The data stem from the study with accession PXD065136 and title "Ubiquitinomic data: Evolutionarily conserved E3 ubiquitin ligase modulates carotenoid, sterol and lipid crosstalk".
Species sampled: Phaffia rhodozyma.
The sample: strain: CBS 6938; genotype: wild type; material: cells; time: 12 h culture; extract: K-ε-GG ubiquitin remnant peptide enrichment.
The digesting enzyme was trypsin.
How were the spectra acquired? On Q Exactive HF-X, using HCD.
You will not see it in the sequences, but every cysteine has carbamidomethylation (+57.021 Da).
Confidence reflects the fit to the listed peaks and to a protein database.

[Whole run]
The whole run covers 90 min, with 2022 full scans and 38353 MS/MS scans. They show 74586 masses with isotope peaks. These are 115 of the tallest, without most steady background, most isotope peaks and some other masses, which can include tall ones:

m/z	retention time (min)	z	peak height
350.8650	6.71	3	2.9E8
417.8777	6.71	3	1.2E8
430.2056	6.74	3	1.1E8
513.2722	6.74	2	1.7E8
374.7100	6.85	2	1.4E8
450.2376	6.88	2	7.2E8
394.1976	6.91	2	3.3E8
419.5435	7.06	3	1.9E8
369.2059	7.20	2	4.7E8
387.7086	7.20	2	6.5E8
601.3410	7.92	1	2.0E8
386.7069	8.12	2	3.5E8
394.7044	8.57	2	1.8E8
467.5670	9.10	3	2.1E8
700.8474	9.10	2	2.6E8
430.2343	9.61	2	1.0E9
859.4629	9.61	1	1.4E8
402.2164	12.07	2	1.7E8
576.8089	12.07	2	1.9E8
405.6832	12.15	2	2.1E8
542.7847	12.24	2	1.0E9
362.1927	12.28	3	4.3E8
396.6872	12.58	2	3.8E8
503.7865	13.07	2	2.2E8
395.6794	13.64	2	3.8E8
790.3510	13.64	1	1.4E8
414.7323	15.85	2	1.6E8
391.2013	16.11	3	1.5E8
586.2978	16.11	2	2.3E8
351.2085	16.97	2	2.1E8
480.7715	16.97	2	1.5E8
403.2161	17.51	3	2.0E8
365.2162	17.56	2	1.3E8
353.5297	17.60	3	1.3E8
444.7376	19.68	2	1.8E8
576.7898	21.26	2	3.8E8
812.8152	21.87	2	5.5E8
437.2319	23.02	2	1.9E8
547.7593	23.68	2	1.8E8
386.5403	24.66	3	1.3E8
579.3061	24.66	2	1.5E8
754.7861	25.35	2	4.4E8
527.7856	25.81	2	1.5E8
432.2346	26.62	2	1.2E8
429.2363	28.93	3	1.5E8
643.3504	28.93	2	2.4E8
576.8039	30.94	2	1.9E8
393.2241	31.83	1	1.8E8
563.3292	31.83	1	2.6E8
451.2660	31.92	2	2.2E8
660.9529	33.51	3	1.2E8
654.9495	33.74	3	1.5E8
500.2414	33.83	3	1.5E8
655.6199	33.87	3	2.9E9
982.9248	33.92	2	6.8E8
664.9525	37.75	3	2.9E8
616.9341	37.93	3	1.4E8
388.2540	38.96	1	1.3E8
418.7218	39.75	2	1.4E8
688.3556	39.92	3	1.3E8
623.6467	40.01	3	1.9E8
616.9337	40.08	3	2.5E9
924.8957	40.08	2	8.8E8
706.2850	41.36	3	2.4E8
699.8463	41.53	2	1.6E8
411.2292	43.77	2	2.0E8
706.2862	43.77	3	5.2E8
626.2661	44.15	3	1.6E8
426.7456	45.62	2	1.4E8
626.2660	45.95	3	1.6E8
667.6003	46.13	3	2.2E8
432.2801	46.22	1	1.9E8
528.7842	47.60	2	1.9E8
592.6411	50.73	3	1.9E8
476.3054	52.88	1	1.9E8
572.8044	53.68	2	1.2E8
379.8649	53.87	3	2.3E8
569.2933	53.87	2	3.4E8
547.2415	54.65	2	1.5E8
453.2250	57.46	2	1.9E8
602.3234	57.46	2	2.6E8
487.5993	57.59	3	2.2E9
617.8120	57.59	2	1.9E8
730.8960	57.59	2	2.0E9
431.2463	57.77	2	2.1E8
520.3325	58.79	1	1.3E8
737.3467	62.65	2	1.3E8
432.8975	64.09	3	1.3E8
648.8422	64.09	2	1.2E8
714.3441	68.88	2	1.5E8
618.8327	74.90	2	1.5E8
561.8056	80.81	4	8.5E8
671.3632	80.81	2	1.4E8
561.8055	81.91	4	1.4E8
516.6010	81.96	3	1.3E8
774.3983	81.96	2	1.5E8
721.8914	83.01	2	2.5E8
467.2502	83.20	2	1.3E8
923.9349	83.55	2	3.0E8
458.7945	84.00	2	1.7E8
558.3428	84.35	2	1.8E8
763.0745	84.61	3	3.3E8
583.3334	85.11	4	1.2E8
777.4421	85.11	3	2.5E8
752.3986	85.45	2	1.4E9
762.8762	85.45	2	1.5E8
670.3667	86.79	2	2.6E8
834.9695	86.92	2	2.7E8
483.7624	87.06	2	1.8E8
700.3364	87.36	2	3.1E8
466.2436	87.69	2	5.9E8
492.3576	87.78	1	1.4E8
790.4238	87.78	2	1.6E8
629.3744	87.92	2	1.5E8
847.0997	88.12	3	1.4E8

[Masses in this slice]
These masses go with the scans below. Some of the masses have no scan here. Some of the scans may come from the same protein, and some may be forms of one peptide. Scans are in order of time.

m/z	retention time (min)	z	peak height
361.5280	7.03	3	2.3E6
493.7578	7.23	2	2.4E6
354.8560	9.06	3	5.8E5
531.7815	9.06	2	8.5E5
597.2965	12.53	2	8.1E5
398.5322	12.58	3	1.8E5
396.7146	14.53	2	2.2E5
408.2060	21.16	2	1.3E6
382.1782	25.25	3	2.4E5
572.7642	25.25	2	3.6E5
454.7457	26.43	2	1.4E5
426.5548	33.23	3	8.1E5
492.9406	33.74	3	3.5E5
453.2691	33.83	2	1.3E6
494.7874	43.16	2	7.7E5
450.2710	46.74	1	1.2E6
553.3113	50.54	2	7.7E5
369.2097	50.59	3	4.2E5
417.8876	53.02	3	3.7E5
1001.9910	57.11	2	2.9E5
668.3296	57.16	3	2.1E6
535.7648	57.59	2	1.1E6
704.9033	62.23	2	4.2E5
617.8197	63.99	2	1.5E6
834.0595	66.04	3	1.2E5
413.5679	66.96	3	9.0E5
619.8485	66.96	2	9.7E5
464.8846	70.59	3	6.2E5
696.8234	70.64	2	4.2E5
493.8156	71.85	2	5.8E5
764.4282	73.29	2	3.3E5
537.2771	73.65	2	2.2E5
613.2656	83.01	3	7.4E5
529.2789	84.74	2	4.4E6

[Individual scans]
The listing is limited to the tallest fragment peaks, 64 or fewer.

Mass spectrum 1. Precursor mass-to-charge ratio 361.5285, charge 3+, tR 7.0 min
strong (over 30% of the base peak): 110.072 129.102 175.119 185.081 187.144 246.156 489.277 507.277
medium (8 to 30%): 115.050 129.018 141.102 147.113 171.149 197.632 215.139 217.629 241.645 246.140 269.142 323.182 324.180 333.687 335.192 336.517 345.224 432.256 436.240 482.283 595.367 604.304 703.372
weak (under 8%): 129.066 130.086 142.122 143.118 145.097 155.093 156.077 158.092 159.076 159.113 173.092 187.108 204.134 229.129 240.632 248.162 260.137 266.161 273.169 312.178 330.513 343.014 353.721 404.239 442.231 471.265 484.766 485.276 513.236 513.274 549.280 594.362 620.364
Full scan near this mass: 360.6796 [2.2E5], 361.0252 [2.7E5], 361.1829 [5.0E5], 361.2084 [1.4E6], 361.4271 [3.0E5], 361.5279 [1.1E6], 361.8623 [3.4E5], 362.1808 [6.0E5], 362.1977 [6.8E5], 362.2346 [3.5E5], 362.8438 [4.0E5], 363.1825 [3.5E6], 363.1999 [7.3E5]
Peptide: no confident match

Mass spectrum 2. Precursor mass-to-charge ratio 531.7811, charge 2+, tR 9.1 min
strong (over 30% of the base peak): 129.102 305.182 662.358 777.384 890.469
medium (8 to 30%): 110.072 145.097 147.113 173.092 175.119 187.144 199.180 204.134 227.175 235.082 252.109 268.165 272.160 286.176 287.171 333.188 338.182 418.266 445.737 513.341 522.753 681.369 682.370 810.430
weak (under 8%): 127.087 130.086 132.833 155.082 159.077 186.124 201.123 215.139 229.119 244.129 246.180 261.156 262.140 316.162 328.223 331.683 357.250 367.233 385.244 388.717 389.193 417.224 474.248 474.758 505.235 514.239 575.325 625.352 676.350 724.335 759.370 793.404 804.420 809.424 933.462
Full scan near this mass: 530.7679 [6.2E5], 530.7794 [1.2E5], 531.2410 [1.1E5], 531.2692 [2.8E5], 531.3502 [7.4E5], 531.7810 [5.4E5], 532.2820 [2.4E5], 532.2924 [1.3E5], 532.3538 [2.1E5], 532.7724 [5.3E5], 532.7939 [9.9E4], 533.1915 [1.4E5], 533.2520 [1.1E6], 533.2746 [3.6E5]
Peptide: ATLDSK[GG]SAR, 0.99
Protein: OTU (Ovarian tumor)-like cysteine protease (A0A0F7SYA2, Phaffia rhodozyma)
Marked peaks: {"175.119": "y1", "333.188": "y3", "575.325": "y4", "662.358": "y5", "331.683": "y5 2+", "777.384": "y6", "389.193": "y6 2+", "890.469": "y7", "445.737": "y7 2+", "173.092": "b2", "286.176": "b3", "316.162": "y3-NH3", "759.370": "y6-H2O", "155.082": "b2-H2O", "268.165": "b3-H2O", "145.097": "a2"}

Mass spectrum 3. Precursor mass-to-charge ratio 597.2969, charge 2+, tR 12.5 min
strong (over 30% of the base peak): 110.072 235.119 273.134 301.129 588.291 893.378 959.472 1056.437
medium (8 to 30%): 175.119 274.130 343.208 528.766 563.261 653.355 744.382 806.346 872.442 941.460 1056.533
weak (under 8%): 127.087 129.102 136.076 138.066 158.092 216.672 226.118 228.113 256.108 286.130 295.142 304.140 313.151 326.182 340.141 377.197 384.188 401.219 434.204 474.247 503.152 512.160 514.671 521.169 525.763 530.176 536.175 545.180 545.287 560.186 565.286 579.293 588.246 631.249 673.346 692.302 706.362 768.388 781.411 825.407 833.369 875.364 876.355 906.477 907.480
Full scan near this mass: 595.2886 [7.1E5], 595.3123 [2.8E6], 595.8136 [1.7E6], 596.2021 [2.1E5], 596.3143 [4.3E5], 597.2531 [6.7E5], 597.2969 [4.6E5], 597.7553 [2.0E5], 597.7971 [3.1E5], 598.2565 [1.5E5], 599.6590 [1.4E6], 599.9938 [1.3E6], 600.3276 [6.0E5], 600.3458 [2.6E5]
Peptide: HPSQAQAMPAR, 0.99
Protein: cyclin-dependent kinase (A0A0F7SU88, Phaffia rhodozyma)
Marked peaks: {"175.119": "y1", "343.208": "y3", "474.247": "y4", "545.287": "y5", "673.346": "y6", "744.382": "y7", "872.442": "y8", "959.472": "y9", "1056.533": "y10", "528.766": "y10 2+", "235.119": "b2", "158.092": "y1-NH3", "326.182": "y3-NH3", "941.460": "y9-H2O", "304.140": "b3-H2O", "833.369": "b8-H2O", "588.291": "precursor-H2O 2+", "295.142": "internal PSQ-H2O", "313.151": "internal PSQ", "384.188": "internal PSQA", "110.072": "imm. H"}
Probable second peptide in the scan: HYSNEGEAMR (2+, m/z 597.25): b2 301.129, y3 377.197, y5 563.261, b5 631.249, y6 692.302, y7 806.346, y8 893.378, y9 1056.437

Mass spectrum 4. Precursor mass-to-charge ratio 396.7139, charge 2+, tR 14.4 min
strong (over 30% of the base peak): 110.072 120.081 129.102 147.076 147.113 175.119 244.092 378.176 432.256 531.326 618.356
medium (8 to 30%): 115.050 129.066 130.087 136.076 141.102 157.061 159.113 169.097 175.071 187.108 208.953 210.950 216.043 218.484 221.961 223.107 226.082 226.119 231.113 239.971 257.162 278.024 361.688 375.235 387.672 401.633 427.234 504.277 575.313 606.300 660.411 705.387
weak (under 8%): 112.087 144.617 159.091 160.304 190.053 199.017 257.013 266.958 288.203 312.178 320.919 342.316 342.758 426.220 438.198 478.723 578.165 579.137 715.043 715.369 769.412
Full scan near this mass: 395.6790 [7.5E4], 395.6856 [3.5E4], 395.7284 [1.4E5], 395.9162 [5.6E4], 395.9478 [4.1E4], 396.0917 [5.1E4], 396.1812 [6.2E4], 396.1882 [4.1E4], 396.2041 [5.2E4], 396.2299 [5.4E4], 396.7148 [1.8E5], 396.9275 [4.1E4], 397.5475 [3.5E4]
Peptide: SSSVGSIR, 0.99
Protein: F-box domain (A0A0F7SLU7, Phaffia rhodozyma)
Marked peaks: {"175.119": "y1", "288.203": "y2", "375.235": "y3", "432.256": "y4", "531.326": "y5", "618.356": "y6", "705.387": "y7", "175.071": "b2", "257.162": "y5-H2O 2+", "157.061": "b2-H2O", "244.092": "b3-H2O", "147.076": "a2", "112.087": "imm. R-NH3"}

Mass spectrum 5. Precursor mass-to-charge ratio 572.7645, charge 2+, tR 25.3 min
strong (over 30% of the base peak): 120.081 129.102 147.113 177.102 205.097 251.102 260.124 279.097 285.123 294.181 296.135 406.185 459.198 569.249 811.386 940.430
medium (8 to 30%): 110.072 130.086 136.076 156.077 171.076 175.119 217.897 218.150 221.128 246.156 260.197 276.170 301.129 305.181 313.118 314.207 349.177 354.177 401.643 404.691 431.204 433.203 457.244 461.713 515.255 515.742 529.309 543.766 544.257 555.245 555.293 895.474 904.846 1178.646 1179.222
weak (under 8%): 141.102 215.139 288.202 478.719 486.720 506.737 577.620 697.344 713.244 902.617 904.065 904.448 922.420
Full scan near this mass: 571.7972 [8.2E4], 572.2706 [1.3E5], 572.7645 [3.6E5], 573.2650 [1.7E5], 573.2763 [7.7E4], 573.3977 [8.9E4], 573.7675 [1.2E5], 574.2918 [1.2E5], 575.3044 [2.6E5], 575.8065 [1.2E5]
Peptide: GFEK[GG]YCAR, 0.99
Protein: OTU (Ovarian tumor)-like cysteine protease (A0A0F7SYA2, Phaffia rhodozyma)
Marked peaks: {"175.119": "y1", "246.156": "y2", "406.185": "y3", "569.249": "y4", "811.386": "y5", "940.430": "y6", "544.257": "y7 2+", "205.097": "b2", "922.420": "y6-H2O", "461.713": "y6-H2O 2+", "177.102": "a2", "120.081": "imm. F", "136.076": "imm. Y"}

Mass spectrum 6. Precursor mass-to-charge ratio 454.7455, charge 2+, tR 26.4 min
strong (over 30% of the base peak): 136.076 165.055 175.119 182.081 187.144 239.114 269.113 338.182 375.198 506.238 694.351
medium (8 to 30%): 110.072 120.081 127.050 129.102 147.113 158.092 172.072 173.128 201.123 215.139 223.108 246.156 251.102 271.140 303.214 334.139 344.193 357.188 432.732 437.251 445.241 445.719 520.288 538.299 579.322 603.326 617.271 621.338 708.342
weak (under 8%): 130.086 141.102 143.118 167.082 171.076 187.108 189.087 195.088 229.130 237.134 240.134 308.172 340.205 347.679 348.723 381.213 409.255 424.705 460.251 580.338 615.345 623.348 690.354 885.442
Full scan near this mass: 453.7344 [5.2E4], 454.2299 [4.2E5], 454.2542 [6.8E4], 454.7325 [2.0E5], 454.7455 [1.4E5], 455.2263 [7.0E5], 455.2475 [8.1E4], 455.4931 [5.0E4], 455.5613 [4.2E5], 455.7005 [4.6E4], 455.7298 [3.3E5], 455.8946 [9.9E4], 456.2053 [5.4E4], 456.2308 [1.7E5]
Peptide: TIDFEKR, 0.40
Protein: RNA helicase (A0A0F7SUX6, Phaffia rhodozyma), if the peptide is right
Marked peaks: {"175.119": "y1", "303.214": "y2", "579.322": "y4", "694.351": "y5", "347.679": "y5 2+", "215.139": "b2", "158.092": "y1-NH3", "187.144": "a2", "120.081": "imm. F"}

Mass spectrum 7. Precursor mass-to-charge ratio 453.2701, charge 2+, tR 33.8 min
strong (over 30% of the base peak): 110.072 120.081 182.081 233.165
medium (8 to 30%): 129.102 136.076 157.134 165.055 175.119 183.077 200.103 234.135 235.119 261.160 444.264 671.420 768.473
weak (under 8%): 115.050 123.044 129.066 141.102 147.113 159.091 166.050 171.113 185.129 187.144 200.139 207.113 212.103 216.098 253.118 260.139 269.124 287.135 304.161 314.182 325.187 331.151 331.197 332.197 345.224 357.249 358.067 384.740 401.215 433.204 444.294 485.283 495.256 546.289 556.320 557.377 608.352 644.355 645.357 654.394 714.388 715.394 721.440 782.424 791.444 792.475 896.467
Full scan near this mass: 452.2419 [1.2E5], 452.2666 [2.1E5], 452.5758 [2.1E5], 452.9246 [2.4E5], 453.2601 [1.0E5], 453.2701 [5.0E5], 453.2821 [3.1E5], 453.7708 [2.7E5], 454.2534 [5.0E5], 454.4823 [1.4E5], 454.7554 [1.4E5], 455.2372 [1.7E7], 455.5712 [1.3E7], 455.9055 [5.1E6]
Peptide: HPNIVGLR, 0.99
Protein: cyclin-dependent kinase (A0A0F7SU88, Phaffia rhodozyma)
Marked peaks: {"175.119": "y1", "345.224": "y3", "444.294": "y4", "557.377": "y5", "671.420": "y6", "768.473": "y7", "384.740": "y7 2+", "235.119": "b2", "654.394": "y6-NH3", "331.151": "b3-H2O", "714.388": "b7-NH3", "444.264": "precursor-H2O 2+", "325.187": "internal PNI", "110.072": "imm. H"}

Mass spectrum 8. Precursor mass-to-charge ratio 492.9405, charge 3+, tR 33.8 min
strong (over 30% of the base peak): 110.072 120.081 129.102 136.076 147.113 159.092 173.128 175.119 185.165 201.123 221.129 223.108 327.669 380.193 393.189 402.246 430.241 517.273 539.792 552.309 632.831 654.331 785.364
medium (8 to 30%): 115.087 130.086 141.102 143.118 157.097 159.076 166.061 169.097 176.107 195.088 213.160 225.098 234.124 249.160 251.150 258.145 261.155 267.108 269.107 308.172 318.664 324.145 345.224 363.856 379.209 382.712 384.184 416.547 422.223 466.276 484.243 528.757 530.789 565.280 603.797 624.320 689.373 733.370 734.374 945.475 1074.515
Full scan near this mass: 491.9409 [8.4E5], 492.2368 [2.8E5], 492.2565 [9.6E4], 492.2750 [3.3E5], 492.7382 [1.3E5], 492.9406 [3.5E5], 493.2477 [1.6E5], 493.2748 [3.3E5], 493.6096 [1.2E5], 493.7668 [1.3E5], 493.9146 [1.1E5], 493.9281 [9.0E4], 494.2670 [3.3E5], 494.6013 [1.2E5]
Peptide: VLWHRPIEGQGGK, 0.90
Protein: Proteins containing the RNA recognition motif (A0A0F7ST52, Phaffia rhodozyma)
Marked peaks: {"147.113": "y1", "261.155": "y3", "539.792": "y10 2+", "632.831": "y11 2+", "422.223": "y11 3+", "689.373": "y12 2+", "213.160": "b2", "129.102": "y1-H2O", "130.086": "y1-NH3", "530.789": "y10-H2O 2+", "624.320": "y11-NH3 2+", "185.165": "a2", "110.072": "imm. H", "159.092": "imm. W"}

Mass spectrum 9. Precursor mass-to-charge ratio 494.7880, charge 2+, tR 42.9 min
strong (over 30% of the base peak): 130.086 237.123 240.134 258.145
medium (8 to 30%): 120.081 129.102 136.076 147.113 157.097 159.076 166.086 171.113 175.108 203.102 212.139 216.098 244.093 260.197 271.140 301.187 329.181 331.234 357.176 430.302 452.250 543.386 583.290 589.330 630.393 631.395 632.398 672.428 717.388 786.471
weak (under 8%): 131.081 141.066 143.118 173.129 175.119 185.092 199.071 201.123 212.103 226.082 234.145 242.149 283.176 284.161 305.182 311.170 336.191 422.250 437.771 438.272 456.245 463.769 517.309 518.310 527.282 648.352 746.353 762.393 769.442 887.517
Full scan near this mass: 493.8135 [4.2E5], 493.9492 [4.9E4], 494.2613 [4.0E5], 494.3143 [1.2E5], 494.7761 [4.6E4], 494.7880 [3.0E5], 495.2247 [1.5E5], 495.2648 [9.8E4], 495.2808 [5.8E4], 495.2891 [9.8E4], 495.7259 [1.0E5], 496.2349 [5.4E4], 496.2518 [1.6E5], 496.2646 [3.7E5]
Peptide: TTNEIVALK, 0.99
Protein: cyclin-dependent kinase (A0A0F7SU88, Phaffia rhodozyma)
Marked peaks: {"147.113": "y1", "260.197": "y2", "331.234": "y3", "430.302": "y4", "543.386": "y5", "672.428": "y6", "786.471": "y7", "887.517": "y8", "203.102": "b2", "129.102": "y1-H2O", "130.086": "y1-NH3", "769.442": "y7-NH3", "185.092": "b2-H2O", "175.108": "a2", "357.176": "internal NEI", "456.245": "internal NEIV"}
Probable second peptide in the scan: NEYMFASK (2+, m/z 495.22): y2 234.145, b2 244.093, y3 305.182, y4 452.250, y5 583.290, y6 746.353

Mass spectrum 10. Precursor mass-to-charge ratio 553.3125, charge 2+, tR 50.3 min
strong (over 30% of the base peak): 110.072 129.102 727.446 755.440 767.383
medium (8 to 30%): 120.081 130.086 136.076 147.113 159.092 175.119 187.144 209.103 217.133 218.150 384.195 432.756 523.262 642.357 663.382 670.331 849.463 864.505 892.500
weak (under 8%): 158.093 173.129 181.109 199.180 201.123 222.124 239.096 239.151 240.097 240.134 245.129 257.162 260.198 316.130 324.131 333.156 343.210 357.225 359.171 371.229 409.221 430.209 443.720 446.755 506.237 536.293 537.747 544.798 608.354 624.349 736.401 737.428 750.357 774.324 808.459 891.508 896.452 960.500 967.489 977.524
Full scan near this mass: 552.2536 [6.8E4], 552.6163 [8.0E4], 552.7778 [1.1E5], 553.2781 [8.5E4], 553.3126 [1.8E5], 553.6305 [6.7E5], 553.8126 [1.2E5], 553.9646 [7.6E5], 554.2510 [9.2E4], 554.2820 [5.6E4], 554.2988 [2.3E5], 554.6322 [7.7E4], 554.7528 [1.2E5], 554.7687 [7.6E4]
Peptide: KQWFQQIK, 0.99
Protein: Acetolactate synthase (A0A0F7STH7, Phaffia rhodozyma)
Marked peaks: {"147.113": "y1", "260.198": "y2", "663.382": "y5", "849.463": "y6", "977.524": "y7", "257.162": "b2", "129.102": "y1-H2O", "130.086": "y1-NH3", "371.229": "y3-NH3", "960.500": "y7-NH3", "239.151": "b2-H2O", "240.134": "b2-NH3", "544.798": "precursor-NH3 2+", "120.081": "imm. F", "159.092": "imm. W"}

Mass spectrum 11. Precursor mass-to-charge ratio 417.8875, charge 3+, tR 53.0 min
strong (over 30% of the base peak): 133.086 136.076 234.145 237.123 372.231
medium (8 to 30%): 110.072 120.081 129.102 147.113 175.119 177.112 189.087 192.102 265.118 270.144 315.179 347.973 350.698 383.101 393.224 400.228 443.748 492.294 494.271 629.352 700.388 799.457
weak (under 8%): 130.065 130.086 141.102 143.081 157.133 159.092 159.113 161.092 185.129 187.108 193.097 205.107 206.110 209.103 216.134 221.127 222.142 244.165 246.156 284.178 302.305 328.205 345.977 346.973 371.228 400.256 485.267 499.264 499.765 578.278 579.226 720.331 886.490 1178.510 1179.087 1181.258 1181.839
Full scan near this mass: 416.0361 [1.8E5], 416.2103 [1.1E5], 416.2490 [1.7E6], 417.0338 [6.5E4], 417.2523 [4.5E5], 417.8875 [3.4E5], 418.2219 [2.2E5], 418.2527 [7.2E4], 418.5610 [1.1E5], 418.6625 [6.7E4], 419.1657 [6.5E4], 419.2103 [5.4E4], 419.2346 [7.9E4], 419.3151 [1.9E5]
Peptide: TYTSVAHVFAR, 0.99
Protein: Fry-like conserved proteins (A0A0F7SK70, Phaffia rhodozyma)
Marked peaks: {"175.119": "y1", "246.156": "y2", "393.224": "y3", "492.294": "y4", "629.352": "y5", "315.179": "y5 2+", "700.388": "y6", "350.698": "y6 2+", "799.457": "y7", "400.228": "y7 2+", "886.490": "y8", "443.748": "y8 2+", "494.271": "y9 2+", "265.118": "b2", "485.267": "y9-H2O 2+", "237.123": "a2", "159.113": "internal SV-CO", "161.092": "internal TS-CO", "187.108": "internal SV", "189.087": "internal TS", "209.103": "internal AH", "110.072": "imm. H", "120.081": "imm. F", "136.076": "imm. Y"}

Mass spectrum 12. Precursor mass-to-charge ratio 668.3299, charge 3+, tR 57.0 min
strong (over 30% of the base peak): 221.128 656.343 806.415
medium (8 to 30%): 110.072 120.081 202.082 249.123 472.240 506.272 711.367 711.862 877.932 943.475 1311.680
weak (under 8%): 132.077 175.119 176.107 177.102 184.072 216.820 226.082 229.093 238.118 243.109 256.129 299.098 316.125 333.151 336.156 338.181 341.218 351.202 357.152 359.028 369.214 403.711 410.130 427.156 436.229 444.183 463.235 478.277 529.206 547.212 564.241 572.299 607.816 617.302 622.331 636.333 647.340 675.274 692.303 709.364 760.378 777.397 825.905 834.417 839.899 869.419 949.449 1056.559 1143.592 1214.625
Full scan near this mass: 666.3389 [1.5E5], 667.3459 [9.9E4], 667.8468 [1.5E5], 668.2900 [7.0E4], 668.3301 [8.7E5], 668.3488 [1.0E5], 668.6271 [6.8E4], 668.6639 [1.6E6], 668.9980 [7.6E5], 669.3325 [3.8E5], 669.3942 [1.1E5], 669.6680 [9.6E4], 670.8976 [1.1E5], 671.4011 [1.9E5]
Peptide: TFSNNQPASIHPSSVNFR, 0.99
Protein: RNA helicase (A0A0F7SUX6, Phaffia rhodozyma)
Marked peaks: {"175.119": "y1", "436.229": "y3", "622.331": "y5", "709.364": "y6", "806.415": "y7", "403.711": "y7 2+", "943.475": "y8", "472.240": "y8 2+", "1056.559": "y9", "1143.592": "y10", "572.299": "y10 2+", "1214.625": "y11", "607.816": "y11 2+", "1311.680": "y12", "656.343": "y12 2+", "777.397": "y14 2+", "834.417": "y15 2+", "877.932": "y16 2+", "249.123": "b2", "336.156": "b3", "564.241": "b5", "692.303": "b6", "463.235": "y8-H2O 2+", "647.340": "y12-H2O 2+", "711.367": "y13-H2O 2+", "711.862": "y13-NH3 2+", "825.905": "y15-NH3 2+", "869.419": "y16-NH3 2+", "547.212": "b5-NH3", "675.274": "b6-NH3", "221.128": "a2", "184.072": "internal SN-H2O", "202.082": "internal SN", "229.093": "internal NN", "238.118": "internal PAS-H2O", "243.109": "internal NQ", "256.129": "internal PAS", "316.125": "internal SNN", "338.181": "internal SIH", "357.152": "internal NNQ", "369.214": "internal PASI", "444.183": "internal SNNQ", "506.272": "internal PASIH", "110.072": "imm. H", "120.081": "imm. F"}

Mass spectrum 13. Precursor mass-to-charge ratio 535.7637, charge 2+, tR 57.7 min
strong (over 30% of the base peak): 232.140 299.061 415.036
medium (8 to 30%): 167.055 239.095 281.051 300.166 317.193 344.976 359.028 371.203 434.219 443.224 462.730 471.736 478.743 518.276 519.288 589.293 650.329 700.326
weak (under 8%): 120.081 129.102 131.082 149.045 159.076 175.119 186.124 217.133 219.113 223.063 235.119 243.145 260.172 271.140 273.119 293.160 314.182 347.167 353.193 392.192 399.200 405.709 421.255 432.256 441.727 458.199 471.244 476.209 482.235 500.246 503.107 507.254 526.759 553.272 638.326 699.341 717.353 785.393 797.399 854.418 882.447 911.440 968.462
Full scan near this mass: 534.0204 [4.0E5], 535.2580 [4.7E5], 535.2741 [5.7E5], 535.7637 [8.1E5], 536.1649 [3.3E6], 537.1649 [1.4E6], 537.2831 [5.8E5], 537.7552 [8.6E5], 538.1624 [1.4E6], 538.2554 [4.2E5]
Peptide: TGGGFMSGLSR isolated at M+1, 0.90
Protein: OTU (Ovarian tumor)-like cysteine protease (A0A0F7SYA2, Phaffia rhodozyma)
Marked peaks: {"175.119": "y1", "432.256": "y4", "519.288": "y5", "650.329": "y6", "797.399": "y7", "399.200": "y7 2+", "854.418": "y8", "911.440": "y9", "968.462": "y10", "159.076": "b2", "273.119": "b4", "131.082": "a2", "120.081": "imm. F"}

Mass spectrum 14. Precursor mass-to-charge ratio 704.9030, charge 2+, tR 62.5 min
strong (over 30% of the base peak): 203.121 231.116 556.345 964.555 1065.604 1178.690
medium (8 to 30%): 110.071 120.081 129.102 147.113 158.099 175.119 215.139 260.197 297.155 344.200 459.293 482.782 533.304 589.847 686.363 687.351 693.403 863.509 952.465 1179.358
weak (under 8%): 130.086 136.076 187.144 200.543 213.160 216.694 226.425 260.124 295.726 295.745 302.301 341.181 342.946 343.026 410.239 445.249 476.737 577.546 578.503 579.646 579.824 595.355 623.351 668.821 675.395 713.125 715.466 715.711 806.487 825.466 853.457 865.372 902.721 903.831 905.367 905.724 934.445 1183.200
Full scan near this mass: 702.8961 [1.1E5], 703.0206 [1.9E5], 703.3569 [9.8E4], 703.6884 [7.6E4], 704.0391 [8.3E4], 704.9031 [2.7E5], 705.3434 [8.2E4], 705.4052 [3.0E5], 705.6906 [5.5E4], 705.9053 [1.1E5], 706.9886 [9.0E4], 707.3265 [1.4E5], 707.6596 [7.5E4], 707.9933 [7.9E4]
Peptide: MVLTTGLHPAQLK, 0.99
Protein: Pyrroline-5-carboxylate reductase (A0A0F7STQ9, Phaffia rhodozyma)
Marked peaks: {"147.113": "y1", "260.197": "y2", "459.293": "y4", "556.345": "y5", "693.403": "y6", "806.487": "y7", "863.509": "y8", "964.555": "y9", "482.782": "y9 2+", "1065.604": "y10", "533.304": "y10 2+", "1178.690": "y11", "589.847": "y11 2+", "231.116": "b2", "344.200": "b3", "445.249": "b4", "853.457": "b8", "129.102": "y1-H2O", "130.086": "y1-NH3", "203.121": "a2", "825.466": "a8", "187.144": "internal LT-CO", "213.160": "internal VL", "215.139": "internal LT", "260.124": "internal TTG", "297.155": "internal PAQ", "410.239": "internal PAQL", "110.071": "imm. H"}

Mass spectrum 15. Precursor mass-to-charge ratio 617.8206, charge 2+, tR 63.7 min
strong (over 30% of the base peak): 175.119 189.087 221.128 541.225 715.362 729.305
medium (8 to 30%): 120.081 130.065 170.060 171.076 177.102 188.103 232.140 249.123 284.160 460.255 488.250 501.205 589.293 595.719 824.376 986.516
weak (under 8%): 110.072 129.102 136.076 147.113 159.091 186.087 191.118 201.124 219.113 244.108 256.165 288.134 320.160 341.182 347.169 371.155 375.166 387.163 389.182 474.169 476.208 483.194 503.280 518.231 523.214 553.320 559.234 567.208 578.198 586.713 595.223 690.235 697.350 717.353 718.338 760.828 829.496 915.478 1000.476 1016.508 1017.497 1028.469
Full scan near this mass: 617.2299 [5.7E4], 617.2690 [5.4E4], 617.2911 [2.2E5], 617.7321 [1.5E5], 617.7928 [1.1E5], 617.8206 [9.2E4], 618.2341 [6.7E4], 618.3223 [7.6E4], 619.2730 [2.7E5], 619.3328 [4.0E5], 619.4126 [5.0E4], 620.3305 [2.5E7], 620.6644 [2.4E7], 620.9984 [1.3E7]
Peptide: TFASLPN[Deamidated]GIGEK, 0.70
Protein: Pyrroline-5-carboxylate reductase (A0A0F7STQ9, Phaffia rhodozyma), if the peptide is right
Marked peaks: {"147.113": "y1", "503.280": "y5", "715.362": "y7", "915.478": "y9", "986.516": "y10", "249.123": "b2", "320.160": "b3", "129.102": "y1-H2O", "697.350": "y7-H2O", "389.182": "b4-H2O", "221.128": "a2", "120.081": "imm. F"}

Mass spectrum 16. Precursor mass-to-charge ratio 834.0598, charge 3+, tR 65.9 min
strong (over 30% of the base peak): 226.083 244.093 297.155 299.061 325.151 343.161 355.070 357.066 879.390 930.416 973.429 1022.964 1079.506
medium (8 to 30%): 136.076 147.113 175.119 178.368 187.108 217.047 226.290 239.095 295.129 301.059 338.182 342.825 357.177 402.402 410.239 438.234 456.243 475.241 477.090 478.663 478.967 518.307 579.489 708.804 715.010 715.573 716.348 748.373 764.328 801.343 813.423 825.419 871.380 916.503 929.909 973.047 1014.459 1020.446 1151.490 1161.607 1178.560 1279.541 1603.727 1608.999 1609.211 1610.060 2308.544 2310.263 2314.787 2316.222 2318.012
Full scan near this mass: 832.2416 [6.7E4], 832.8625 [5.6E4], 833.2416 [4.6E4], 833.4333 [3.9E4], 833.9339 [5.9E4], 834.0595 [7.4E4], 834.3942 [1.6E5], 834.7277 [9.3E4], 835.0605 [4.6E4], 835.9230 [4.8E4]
Peptide: ENVIVSTGVGQHQMWACQHYR, 0.99
Protein: Acetolactate synthase (A0A0F7STH7, Phaffia rhodozyma)
Marked peaks: {"175.119": "y1", "338.182": "y2", "475.241": "y3", "1020.446": "y7", "1151.490": "y8", "1279.541": "y9", "708.804": "y10 2+", "801.343": "y12 2+", "879.390": "y14 2+", "929.909": "y15 2+", "973.429": "y16 2+", "1022.964": "y17 2+", "1079.506": "y18 2+", "244.093": "b2", "343.161": "b3", "456.243": "b4", "764.328": "y11-NH3 2+", "1014.459": "y17-NH3 2+", "226.083": "b2-H2O", "325.151": "b3-H2O", "438.234": "b4-H2O", "187.108": "internal VS", "136.076": "imm. Y", "930.416": "y15 2+ M+1"}

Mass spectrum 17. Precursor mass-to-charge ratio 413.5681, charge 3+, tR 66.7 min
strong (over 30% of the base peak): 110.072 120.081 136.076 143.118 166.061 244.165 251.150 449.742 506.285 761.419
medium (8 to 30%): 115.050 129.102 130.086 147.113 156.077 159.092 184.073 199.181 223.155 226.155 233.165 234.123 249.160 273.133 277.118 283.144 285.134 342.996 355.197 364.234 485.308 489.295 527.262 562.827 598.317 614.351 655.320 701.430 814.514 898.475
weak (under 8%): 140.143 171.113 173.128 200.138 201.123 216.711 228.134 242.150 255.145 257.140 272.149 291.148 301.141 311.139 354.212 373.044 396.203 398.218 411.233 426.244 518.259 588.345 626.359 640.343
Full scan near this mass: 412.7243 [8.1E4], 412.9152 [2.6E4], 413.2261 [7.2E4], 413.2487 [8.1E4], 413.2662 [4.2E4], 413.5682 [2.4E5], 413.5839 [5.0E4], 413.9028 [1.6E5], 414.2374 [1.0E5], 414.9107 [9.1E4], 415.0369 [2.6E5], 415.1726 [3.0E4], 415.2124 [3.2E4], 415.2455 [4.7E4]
Peptide: GGIIHFEIQPK, 0.99
Protein: Acetolactate synthase (A0A0F7STH7, Phaffia rhodozyma)
Marked peaks: {"147.113": "y1", "244.165": "y2", "485.308": "y4", "614.351": "y5", "761.419": "y6", "898.475": "y7", "449.742": "y7 2+", "506.285": "y8 2+", "562.827": "y9 2+", "115.050": "b2", "228.134": "b3", "129.102": "y1-H2O", "130.086": "y1-NH3", "226.155": "y2-H2O", "354.212": "y3-H2O", "355.197": "y3-NH3", "200.138": "a3", "143.118": "internal GI-CO", "171.113": "internal GI", "223.155": "internal IH-CO", "242.150": "internal IQ", "251.150": "internal IH", "257.140": "internal HF-CO", "277.118": "internal FE", "285.134": "internal HF", "364.234": "internal IIH", "398.218": "internal IHF", "518.259": "internal FEIQ", "527.262": "internal IHFE", "110.072": "imm. H", "120.081": "imm. F"}

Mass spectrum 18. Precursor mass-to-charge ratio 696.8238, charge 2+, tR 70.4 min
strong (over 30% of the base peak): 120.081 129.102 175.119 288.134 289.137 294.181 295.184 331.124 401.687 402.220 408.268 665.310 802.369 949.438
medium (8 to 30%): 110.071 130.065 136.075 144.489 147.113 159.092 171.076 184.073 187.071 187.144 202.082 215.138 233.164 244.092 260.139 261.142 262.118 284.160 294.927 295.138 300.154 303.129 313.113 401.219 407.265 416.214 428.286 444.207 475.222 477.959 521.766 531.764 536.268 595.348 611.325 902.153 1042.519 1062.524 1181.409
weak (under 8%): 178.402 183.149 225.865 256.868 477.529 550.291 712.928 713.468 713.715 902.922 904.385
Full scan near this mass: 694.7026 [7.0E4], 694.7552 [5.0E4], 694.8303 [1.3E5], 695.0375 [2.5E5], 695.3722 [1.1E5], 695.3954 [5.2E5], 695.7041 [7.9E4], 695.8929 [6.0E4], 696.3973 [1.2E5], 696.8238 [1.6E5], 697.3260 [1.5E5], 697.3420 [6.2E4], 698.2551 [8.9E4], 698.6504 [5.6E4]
Peptide: SGGEIFHEMMVR, 0.99
Protein: Acetolactate synthase (A0A0F7STH7, Phaffia rhodozyma)
Marked peaks: {"175.119": "y1", "536.268": "y4", "665.310": "y5", "802.369": "y6", "401.687": "y6 2+", "949.438": "y7", "475.222": "y7 2+", "1062.524": "y8", "531.764": "y8 2+", "202.082": "b3", "331.124": "b4", "444.207": "b5", "184.073": "b3-H2O", "313.113": "b4-H2O", "303.129": "a4", "416.214": "a5", "187.071": "internal GE", "244.092": "internal GGE", "300.154": "internal GEI", "110.071": "imm. H", "120.081": "imm. F"}

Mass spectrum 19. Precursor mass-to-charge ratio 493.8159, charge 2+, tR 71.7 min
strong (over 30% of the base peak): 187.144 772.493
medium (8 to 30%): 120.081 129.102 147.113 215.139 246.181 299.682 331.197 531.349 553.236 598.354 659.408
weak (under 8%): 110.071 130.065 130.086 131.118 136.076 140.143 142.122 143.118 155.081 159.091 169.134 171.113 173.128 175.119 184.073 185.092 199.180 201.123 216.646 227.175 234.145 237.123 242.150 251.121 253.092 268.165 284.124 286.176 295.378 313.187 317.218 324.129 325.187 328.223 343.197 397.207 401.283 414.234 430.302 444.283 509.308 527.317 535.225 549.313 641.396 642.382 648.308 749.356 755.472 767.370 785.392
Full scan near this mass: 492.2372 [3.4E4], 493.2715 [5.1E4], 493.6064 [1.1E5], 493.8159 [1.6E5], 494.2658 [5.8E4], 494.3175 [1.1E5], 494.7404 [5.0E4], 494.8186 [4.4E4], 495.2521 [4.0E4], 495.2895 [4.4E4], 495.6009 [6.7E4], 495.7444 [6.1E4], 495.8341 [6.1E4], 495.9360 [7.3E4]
Peptide: TILQTLAVK, 0.99
Protein: RNA helicase (A0A0F7SUX6, Phaffia rhodozyma)
Marked peaks: {"147.113": "y1", "246.181": "y2", "317.218": "y3", "430.302": "y4", "531.349": "y5", "659.408": "y6", "772.493": "y7", "215.139": "b2", "328.223": "b3", "129.102": "y1-H2O", "130.086": "y1-NH3", "641.396": "y6-H2O", "642.382": "y6-NH3", "755.472": "y7-NH3", "187.144": "a2", "143.118": "internal AV-CO", "171.113": "internal AV", "199.180": "internal IL-CO", "227.175": "internal IL", "242.150": "internal LQ", "268.165": "internal TLA-H2O", "286.176": "internal TLA", "325.187": "internal LQT-H2O", "343.197": "internal LQT", "414.234": "internal QTLA"}
Probable second peptide in the scan: DHAAGTITLPGLPSK (3+, m/z 493.27): y2 234.145, b2 253.092, b3 324.129, y3 331.197, y4 444.283, b6 553.236, y6 598.354, b8 767.370

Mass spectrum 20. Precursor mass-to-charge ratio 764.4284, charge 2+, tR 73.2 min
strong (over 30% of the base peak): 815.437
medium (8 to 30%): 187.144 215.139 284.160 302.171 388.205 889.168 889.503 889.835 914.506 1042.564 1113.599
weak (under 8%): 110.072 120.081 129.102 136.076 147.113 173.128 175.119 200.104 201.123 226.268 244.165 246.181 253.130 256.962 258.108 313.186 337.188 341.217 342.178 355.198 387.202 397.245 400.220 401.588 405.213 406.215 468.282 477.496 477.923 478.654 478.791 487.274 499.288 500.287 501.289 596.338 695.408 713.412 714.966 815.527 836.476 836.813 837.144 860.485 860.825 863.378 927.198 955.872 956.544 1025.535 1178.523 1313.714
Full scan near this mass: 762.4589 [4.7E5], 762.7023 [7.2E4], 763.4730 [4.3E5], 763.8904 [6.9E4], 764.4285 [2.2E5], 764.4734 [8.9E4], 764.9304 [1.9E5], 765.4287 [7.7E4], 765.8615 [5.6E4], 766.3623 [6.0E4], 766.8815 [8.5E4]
Peptide: TLSLAQVPSVNTAAR, 0.99
Protein: DUF4048 domain-containing protein (A0A0F7SJ40, Phaffia rhodozyma)
Marked peaks: {"175.119": "y1", "815.437": "y8", "914.506": "y9", "1042.564": "y10", "1113.599": "y11", "1313.714": "y13", "215.139": "b2", "302.171": "b3", "1025.535": "y10-NH3", "284.160": "b3-H2O", "397.245": "b4-H2O", "468.282": "b5-H2O", "596.338": "b6-H2O", "695.408": "b7-H2O", "187.144": "a2", "173.128": "internal LS-CO", "200.104": "internal AQ", "201.123": "internal LS", "313.186": "internal LAQ", "400.220": "internal SLAQ"}

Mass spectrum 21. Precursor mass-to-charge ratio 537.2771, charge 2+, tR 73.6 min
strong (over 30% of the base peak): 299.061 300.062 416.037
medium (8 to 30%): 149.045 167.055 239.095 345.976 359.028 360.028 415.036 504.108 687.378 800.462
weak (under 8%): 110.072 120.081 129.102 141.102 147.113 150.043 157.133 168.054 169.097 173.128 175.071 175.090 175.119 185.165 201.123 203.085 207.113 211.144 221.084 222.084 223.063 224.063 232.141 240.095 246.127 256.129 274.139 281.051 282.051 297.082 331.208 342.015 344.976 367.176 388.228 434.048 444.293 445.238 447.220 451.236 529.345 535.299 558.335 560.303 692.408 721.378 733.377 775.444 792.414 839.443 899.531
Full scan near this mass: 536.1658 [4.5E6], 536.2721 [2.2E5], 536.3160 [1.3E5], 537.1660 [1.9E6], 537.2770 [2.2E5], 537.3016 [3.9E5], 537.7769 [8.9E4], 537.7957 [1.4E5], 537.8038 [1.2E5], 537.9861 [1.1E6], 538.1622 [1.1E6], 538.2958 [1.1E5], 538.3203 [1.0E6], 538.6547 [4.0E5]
Peptide: SFM[Oxidation]YQLLR, 0.90
Protein: cyclin-dependent kinase (A0A0F7SU88, Phaffia rhodozyma)
Marked peaks: {"175.119": "y1", "529.345": "y4", "692.408": "y5", "839.443": "y6", "775.444": "y6-CH4SO", "207.113": "a2", "120.081": "imm. F"}

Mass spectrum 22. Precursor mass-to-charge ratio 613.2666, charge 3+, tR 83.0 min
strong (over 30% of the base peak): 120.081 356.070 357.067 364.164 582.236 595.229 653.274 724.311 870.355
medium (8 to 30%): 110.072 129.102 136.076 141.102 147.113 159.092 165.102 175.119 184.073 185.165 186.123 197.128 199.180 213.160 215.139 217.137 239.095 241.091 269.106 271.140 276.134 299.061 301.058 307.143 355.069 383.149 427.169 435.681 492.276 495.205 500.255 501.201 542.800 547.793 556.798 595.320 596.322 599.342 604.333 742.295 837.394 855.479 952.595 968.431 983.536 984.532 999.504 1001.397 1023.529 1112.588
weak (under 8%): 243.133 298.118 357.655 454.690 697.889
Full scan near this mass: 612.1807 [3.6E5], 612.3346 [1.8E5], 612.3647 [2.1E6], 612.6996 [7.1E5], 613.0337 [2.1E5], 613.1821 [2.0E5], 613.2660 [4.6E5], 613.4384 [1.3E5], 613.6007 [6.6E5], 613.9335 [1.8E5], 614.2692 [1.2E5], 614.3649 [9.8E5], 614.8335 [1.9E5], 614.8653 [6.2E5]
Peptide: MHNPDFQMLAASMGCK, 0.99
Protein: Acetolactate synthase (A0A0F7STH7, Phaffia rhodozyma)
Marked peaks: {"147.113": "y1", "307.143": "y2", "364.164": "y3", "495.205": "y4", "582.236": "y5", "653.274": "y6", "724.311": "y7", "837.394": "y8", "968.431": "y9", "269.106": "b2", "383.149": "b3", "595.229": "b5", "298.118": "b5 2+", "742.295": "b6", "870.355": "b7", "435.681": "b7 2+", "1001.397": "b8", "501.201": "b8 2+", "129.102": "y1-H2O", "427.169": "b7-NH3 2+", "276.134": "internal FQ", "110.072": "imm. H", "120.081": "imm. F"}

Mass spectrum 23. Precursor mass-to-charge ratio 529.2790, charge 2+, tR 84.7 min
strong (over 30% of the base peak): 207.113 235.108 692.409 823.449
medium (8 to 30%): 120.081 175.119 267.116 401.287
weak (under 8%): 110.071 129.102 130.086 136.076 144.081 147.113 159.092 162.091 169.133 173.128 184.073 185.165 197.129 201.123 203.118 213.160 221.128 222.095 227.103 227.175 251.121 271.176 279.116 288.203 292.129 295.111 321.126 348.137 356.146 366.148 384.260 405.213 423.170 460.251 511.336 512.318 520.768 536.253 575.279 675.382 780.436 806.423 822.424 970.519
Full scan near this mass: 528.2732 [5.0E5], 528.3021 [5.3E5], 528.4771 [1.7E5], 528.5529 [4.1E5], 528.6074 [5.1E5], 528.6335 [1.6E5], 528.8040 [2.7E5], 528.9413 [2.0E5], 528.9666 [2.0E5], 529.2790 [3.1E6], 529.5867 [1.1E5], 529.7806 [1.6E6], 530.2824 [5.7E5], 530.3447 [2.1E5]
Against scan 21, this peptide measures about 16.00 Da lighter. The peaks in common include that scan's y1 and y5. Shifted by that mass: scan 21's y6 to 823.449.
Peptide: SFMYQLLR, 0.99
Protein: cyclin-dependent kinase (A0A0F7SU88, Phaffia rhodozyma)
Marked peaks: {"175.119": "y1", "288.203": "y2", "401.287": "y3", "692.409": "y5", "823.449": "y6", "970.519": "y7", "235.108": "b2", "366.148": "b3", "271.176": "y2-NH3", "384.260": "y3-NH3", "511.336": "y4-H2O", "512.318": "y4-NH3", "675.382": "y5-NH3", "806.423": "y6-NH3", "348.137": "b3-H2O", "207.113": "a2", "520.768": "precursor-NH3 2+", "227.175": "internal LL", "251.121": "internal FM-CO", "267.116": "internal MY-CO", "279.116": "internal FM", "292.129": "internal YQ", "295.111": "internal MY", "405.213": "internal YQL", "423.170": "internal MYQ", "536.253": "internal MYQL", "120.081": "imm. F", "136.076": "imm. Y"}

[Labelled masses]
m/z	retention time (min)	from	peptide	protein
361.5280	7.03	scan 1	unknown	-
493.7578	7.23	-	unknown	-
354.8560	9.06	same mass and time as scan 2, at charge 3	ATLDSK[GG]SAR	OTU (Ovarian tumor)-like cysteine protease (A0A0F7SYA2)
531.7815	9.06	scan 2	ATLDSK[GG]SAR	OTU (Ovarian tumor)-like cysteine protease (A0A0F7SYA2)
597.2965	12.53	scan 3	HPSQAQAMPAR	cyclin-dependent kinase (A0A0F7SU88)
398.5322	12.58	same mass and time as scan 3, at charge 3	HPSQAQAMPAR	cyclin-dependent kinase (A0A0F7SU88)
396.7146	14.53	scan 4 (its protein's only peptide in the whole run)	SSSVGSIR	F-box domain (A0A0F7SLU7) (rests on one peptide)
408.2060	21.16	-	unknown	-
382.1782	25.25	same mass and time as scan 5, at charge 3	GFEK[GG]YCAR	OTU (Ovarian tumor)-like cysteine protease (A0A0F7SYA2)
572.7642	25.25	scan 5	GFEK[GG]YCAR	OTU (Ovarian tumor)-like cysteine protease (A0A0F7SYA2)
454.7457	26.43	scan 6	TIDFEKR (only a guess)	RNA helicase (A0A0F7SUX6), if the peptide is right
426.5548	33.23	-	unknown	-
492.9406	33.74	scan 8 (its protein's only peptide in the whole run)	VLWHRPIEGQGGK	Proteins containing the RNA recognition motif (A0A0F7ST52) (rests on one peptide)
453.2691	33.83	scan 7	HPNIVGLR	cyclin-dependent kinase (A0A0F7SU88)
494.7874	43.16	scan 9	TTNEIVALK	cyclin-dependent kinase (A0A0F7SU88)
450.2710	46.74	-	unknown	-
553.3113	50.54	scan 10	KQWFQQIK	Acetolactate synthase (A0A0F7STH7)
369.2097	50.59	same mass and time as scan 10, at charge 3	KQWFQQIK	Acetolactate synthase (A0A0F7STH7)
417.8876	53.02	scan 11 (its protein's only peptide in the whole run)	TYTSVAHVFAR	Fry-like conserved proteins (A0A0F7SK70) (rests on one peptide)
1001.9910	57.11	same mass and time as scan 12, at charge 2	TFSNNQPASIHPSSVNFR	RNA helicase (A0A0F7SUX6)
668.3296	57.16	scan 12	TFSNNQPASIHPSSVNFR	RNA helicase (A0A0F7SUX6)
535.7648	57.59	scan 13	TGGGFMSGLSR isolated at M+1	OTU (Ovarian tumor)-like cysteine protease (A0A0F7SYA2)
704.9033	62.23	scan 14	MVLTTGLHPAQLK	Pyrroline-5-carboxylate reductase (A0A0F7STQ9)
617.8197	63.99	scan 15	TFASLPN[Deamidated]GIGEK (uncertain)	Pyrroline-5-carboxylate reductase (A0A0F7STQ9), if the peptide is right
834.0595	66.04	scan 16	ENVIVSTGVGQHQMWACQHYR	Acetolactate synthase (A0A0F7STH7)
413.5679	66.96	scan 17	GGIIHFEIQPK	Acetolactate synthase (A0A0F7STH7)
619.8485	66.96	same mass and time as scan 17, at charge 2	GGIIHFEIQPK	Acetolactate synthase (A0A0F7STH7)
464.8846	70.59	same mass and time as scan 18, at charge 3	SGGEIFHEMMVR	Acetolactate synthase (A0A0F7STH7)
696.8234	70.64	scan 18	SGGEIFHEMMVR	Acetolactate synthase (A0A0F7STH7)
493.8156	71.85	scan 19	TILQTLAVK	RNA helicase (A0A0F7SUX6)
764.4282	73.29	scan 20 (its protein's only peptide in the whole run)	TLSLAQVPSVNTAAR	DUF4048 domain-containing protein (A0A0F7SJ40) (rests on one peptide)
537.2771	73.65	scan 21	SFM[Oxidation]YQLLR	cyclin-dependent kinase (A0A0F7SU88)
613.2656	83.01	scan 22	MHNPDFQMLAASMGCK	Acetolactate synthase (A0A0F7STH7)
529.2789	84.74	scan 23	SFMYQLLR	cyclin-dependent kinase (A0A0F7SU88)

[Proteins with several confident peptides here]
- Scans 2, 5 and 13: 3 peptides of OTU (Ovarian tumor)-like cysteine protease (A0A0F7SYA2, Phaffia rhodozyma). These scans cover residues 415-425, 556-563 and 608-616 of its 655 residues.
- Scans 3, 7, 9, 21 and 23: 4 peptides of cyclin-dependent kinase (A0A0F7SU88, Phaffia rhodozyma). These scans cover residues 24-32, 58-65, 105-112 and 309-319 of its 344 residues.
- Scans 10, 16, 17, 18 and 22: 5 peptides of Acetolactate synthase (A0A0F7STH7, Phaffia rhodozyma). These scans cover residues 112-123, 422-432, 465-472, 510-530 and 621-636 of its 705 residues.
- Scans 12 and 19: 2 peptides of RNA helicase (A0A0F7SUX6, Phaffia rhodozyma). These scans cover residues 501-509 and 1380-1397 of its 1515 residues. Scan 6 may belong here too.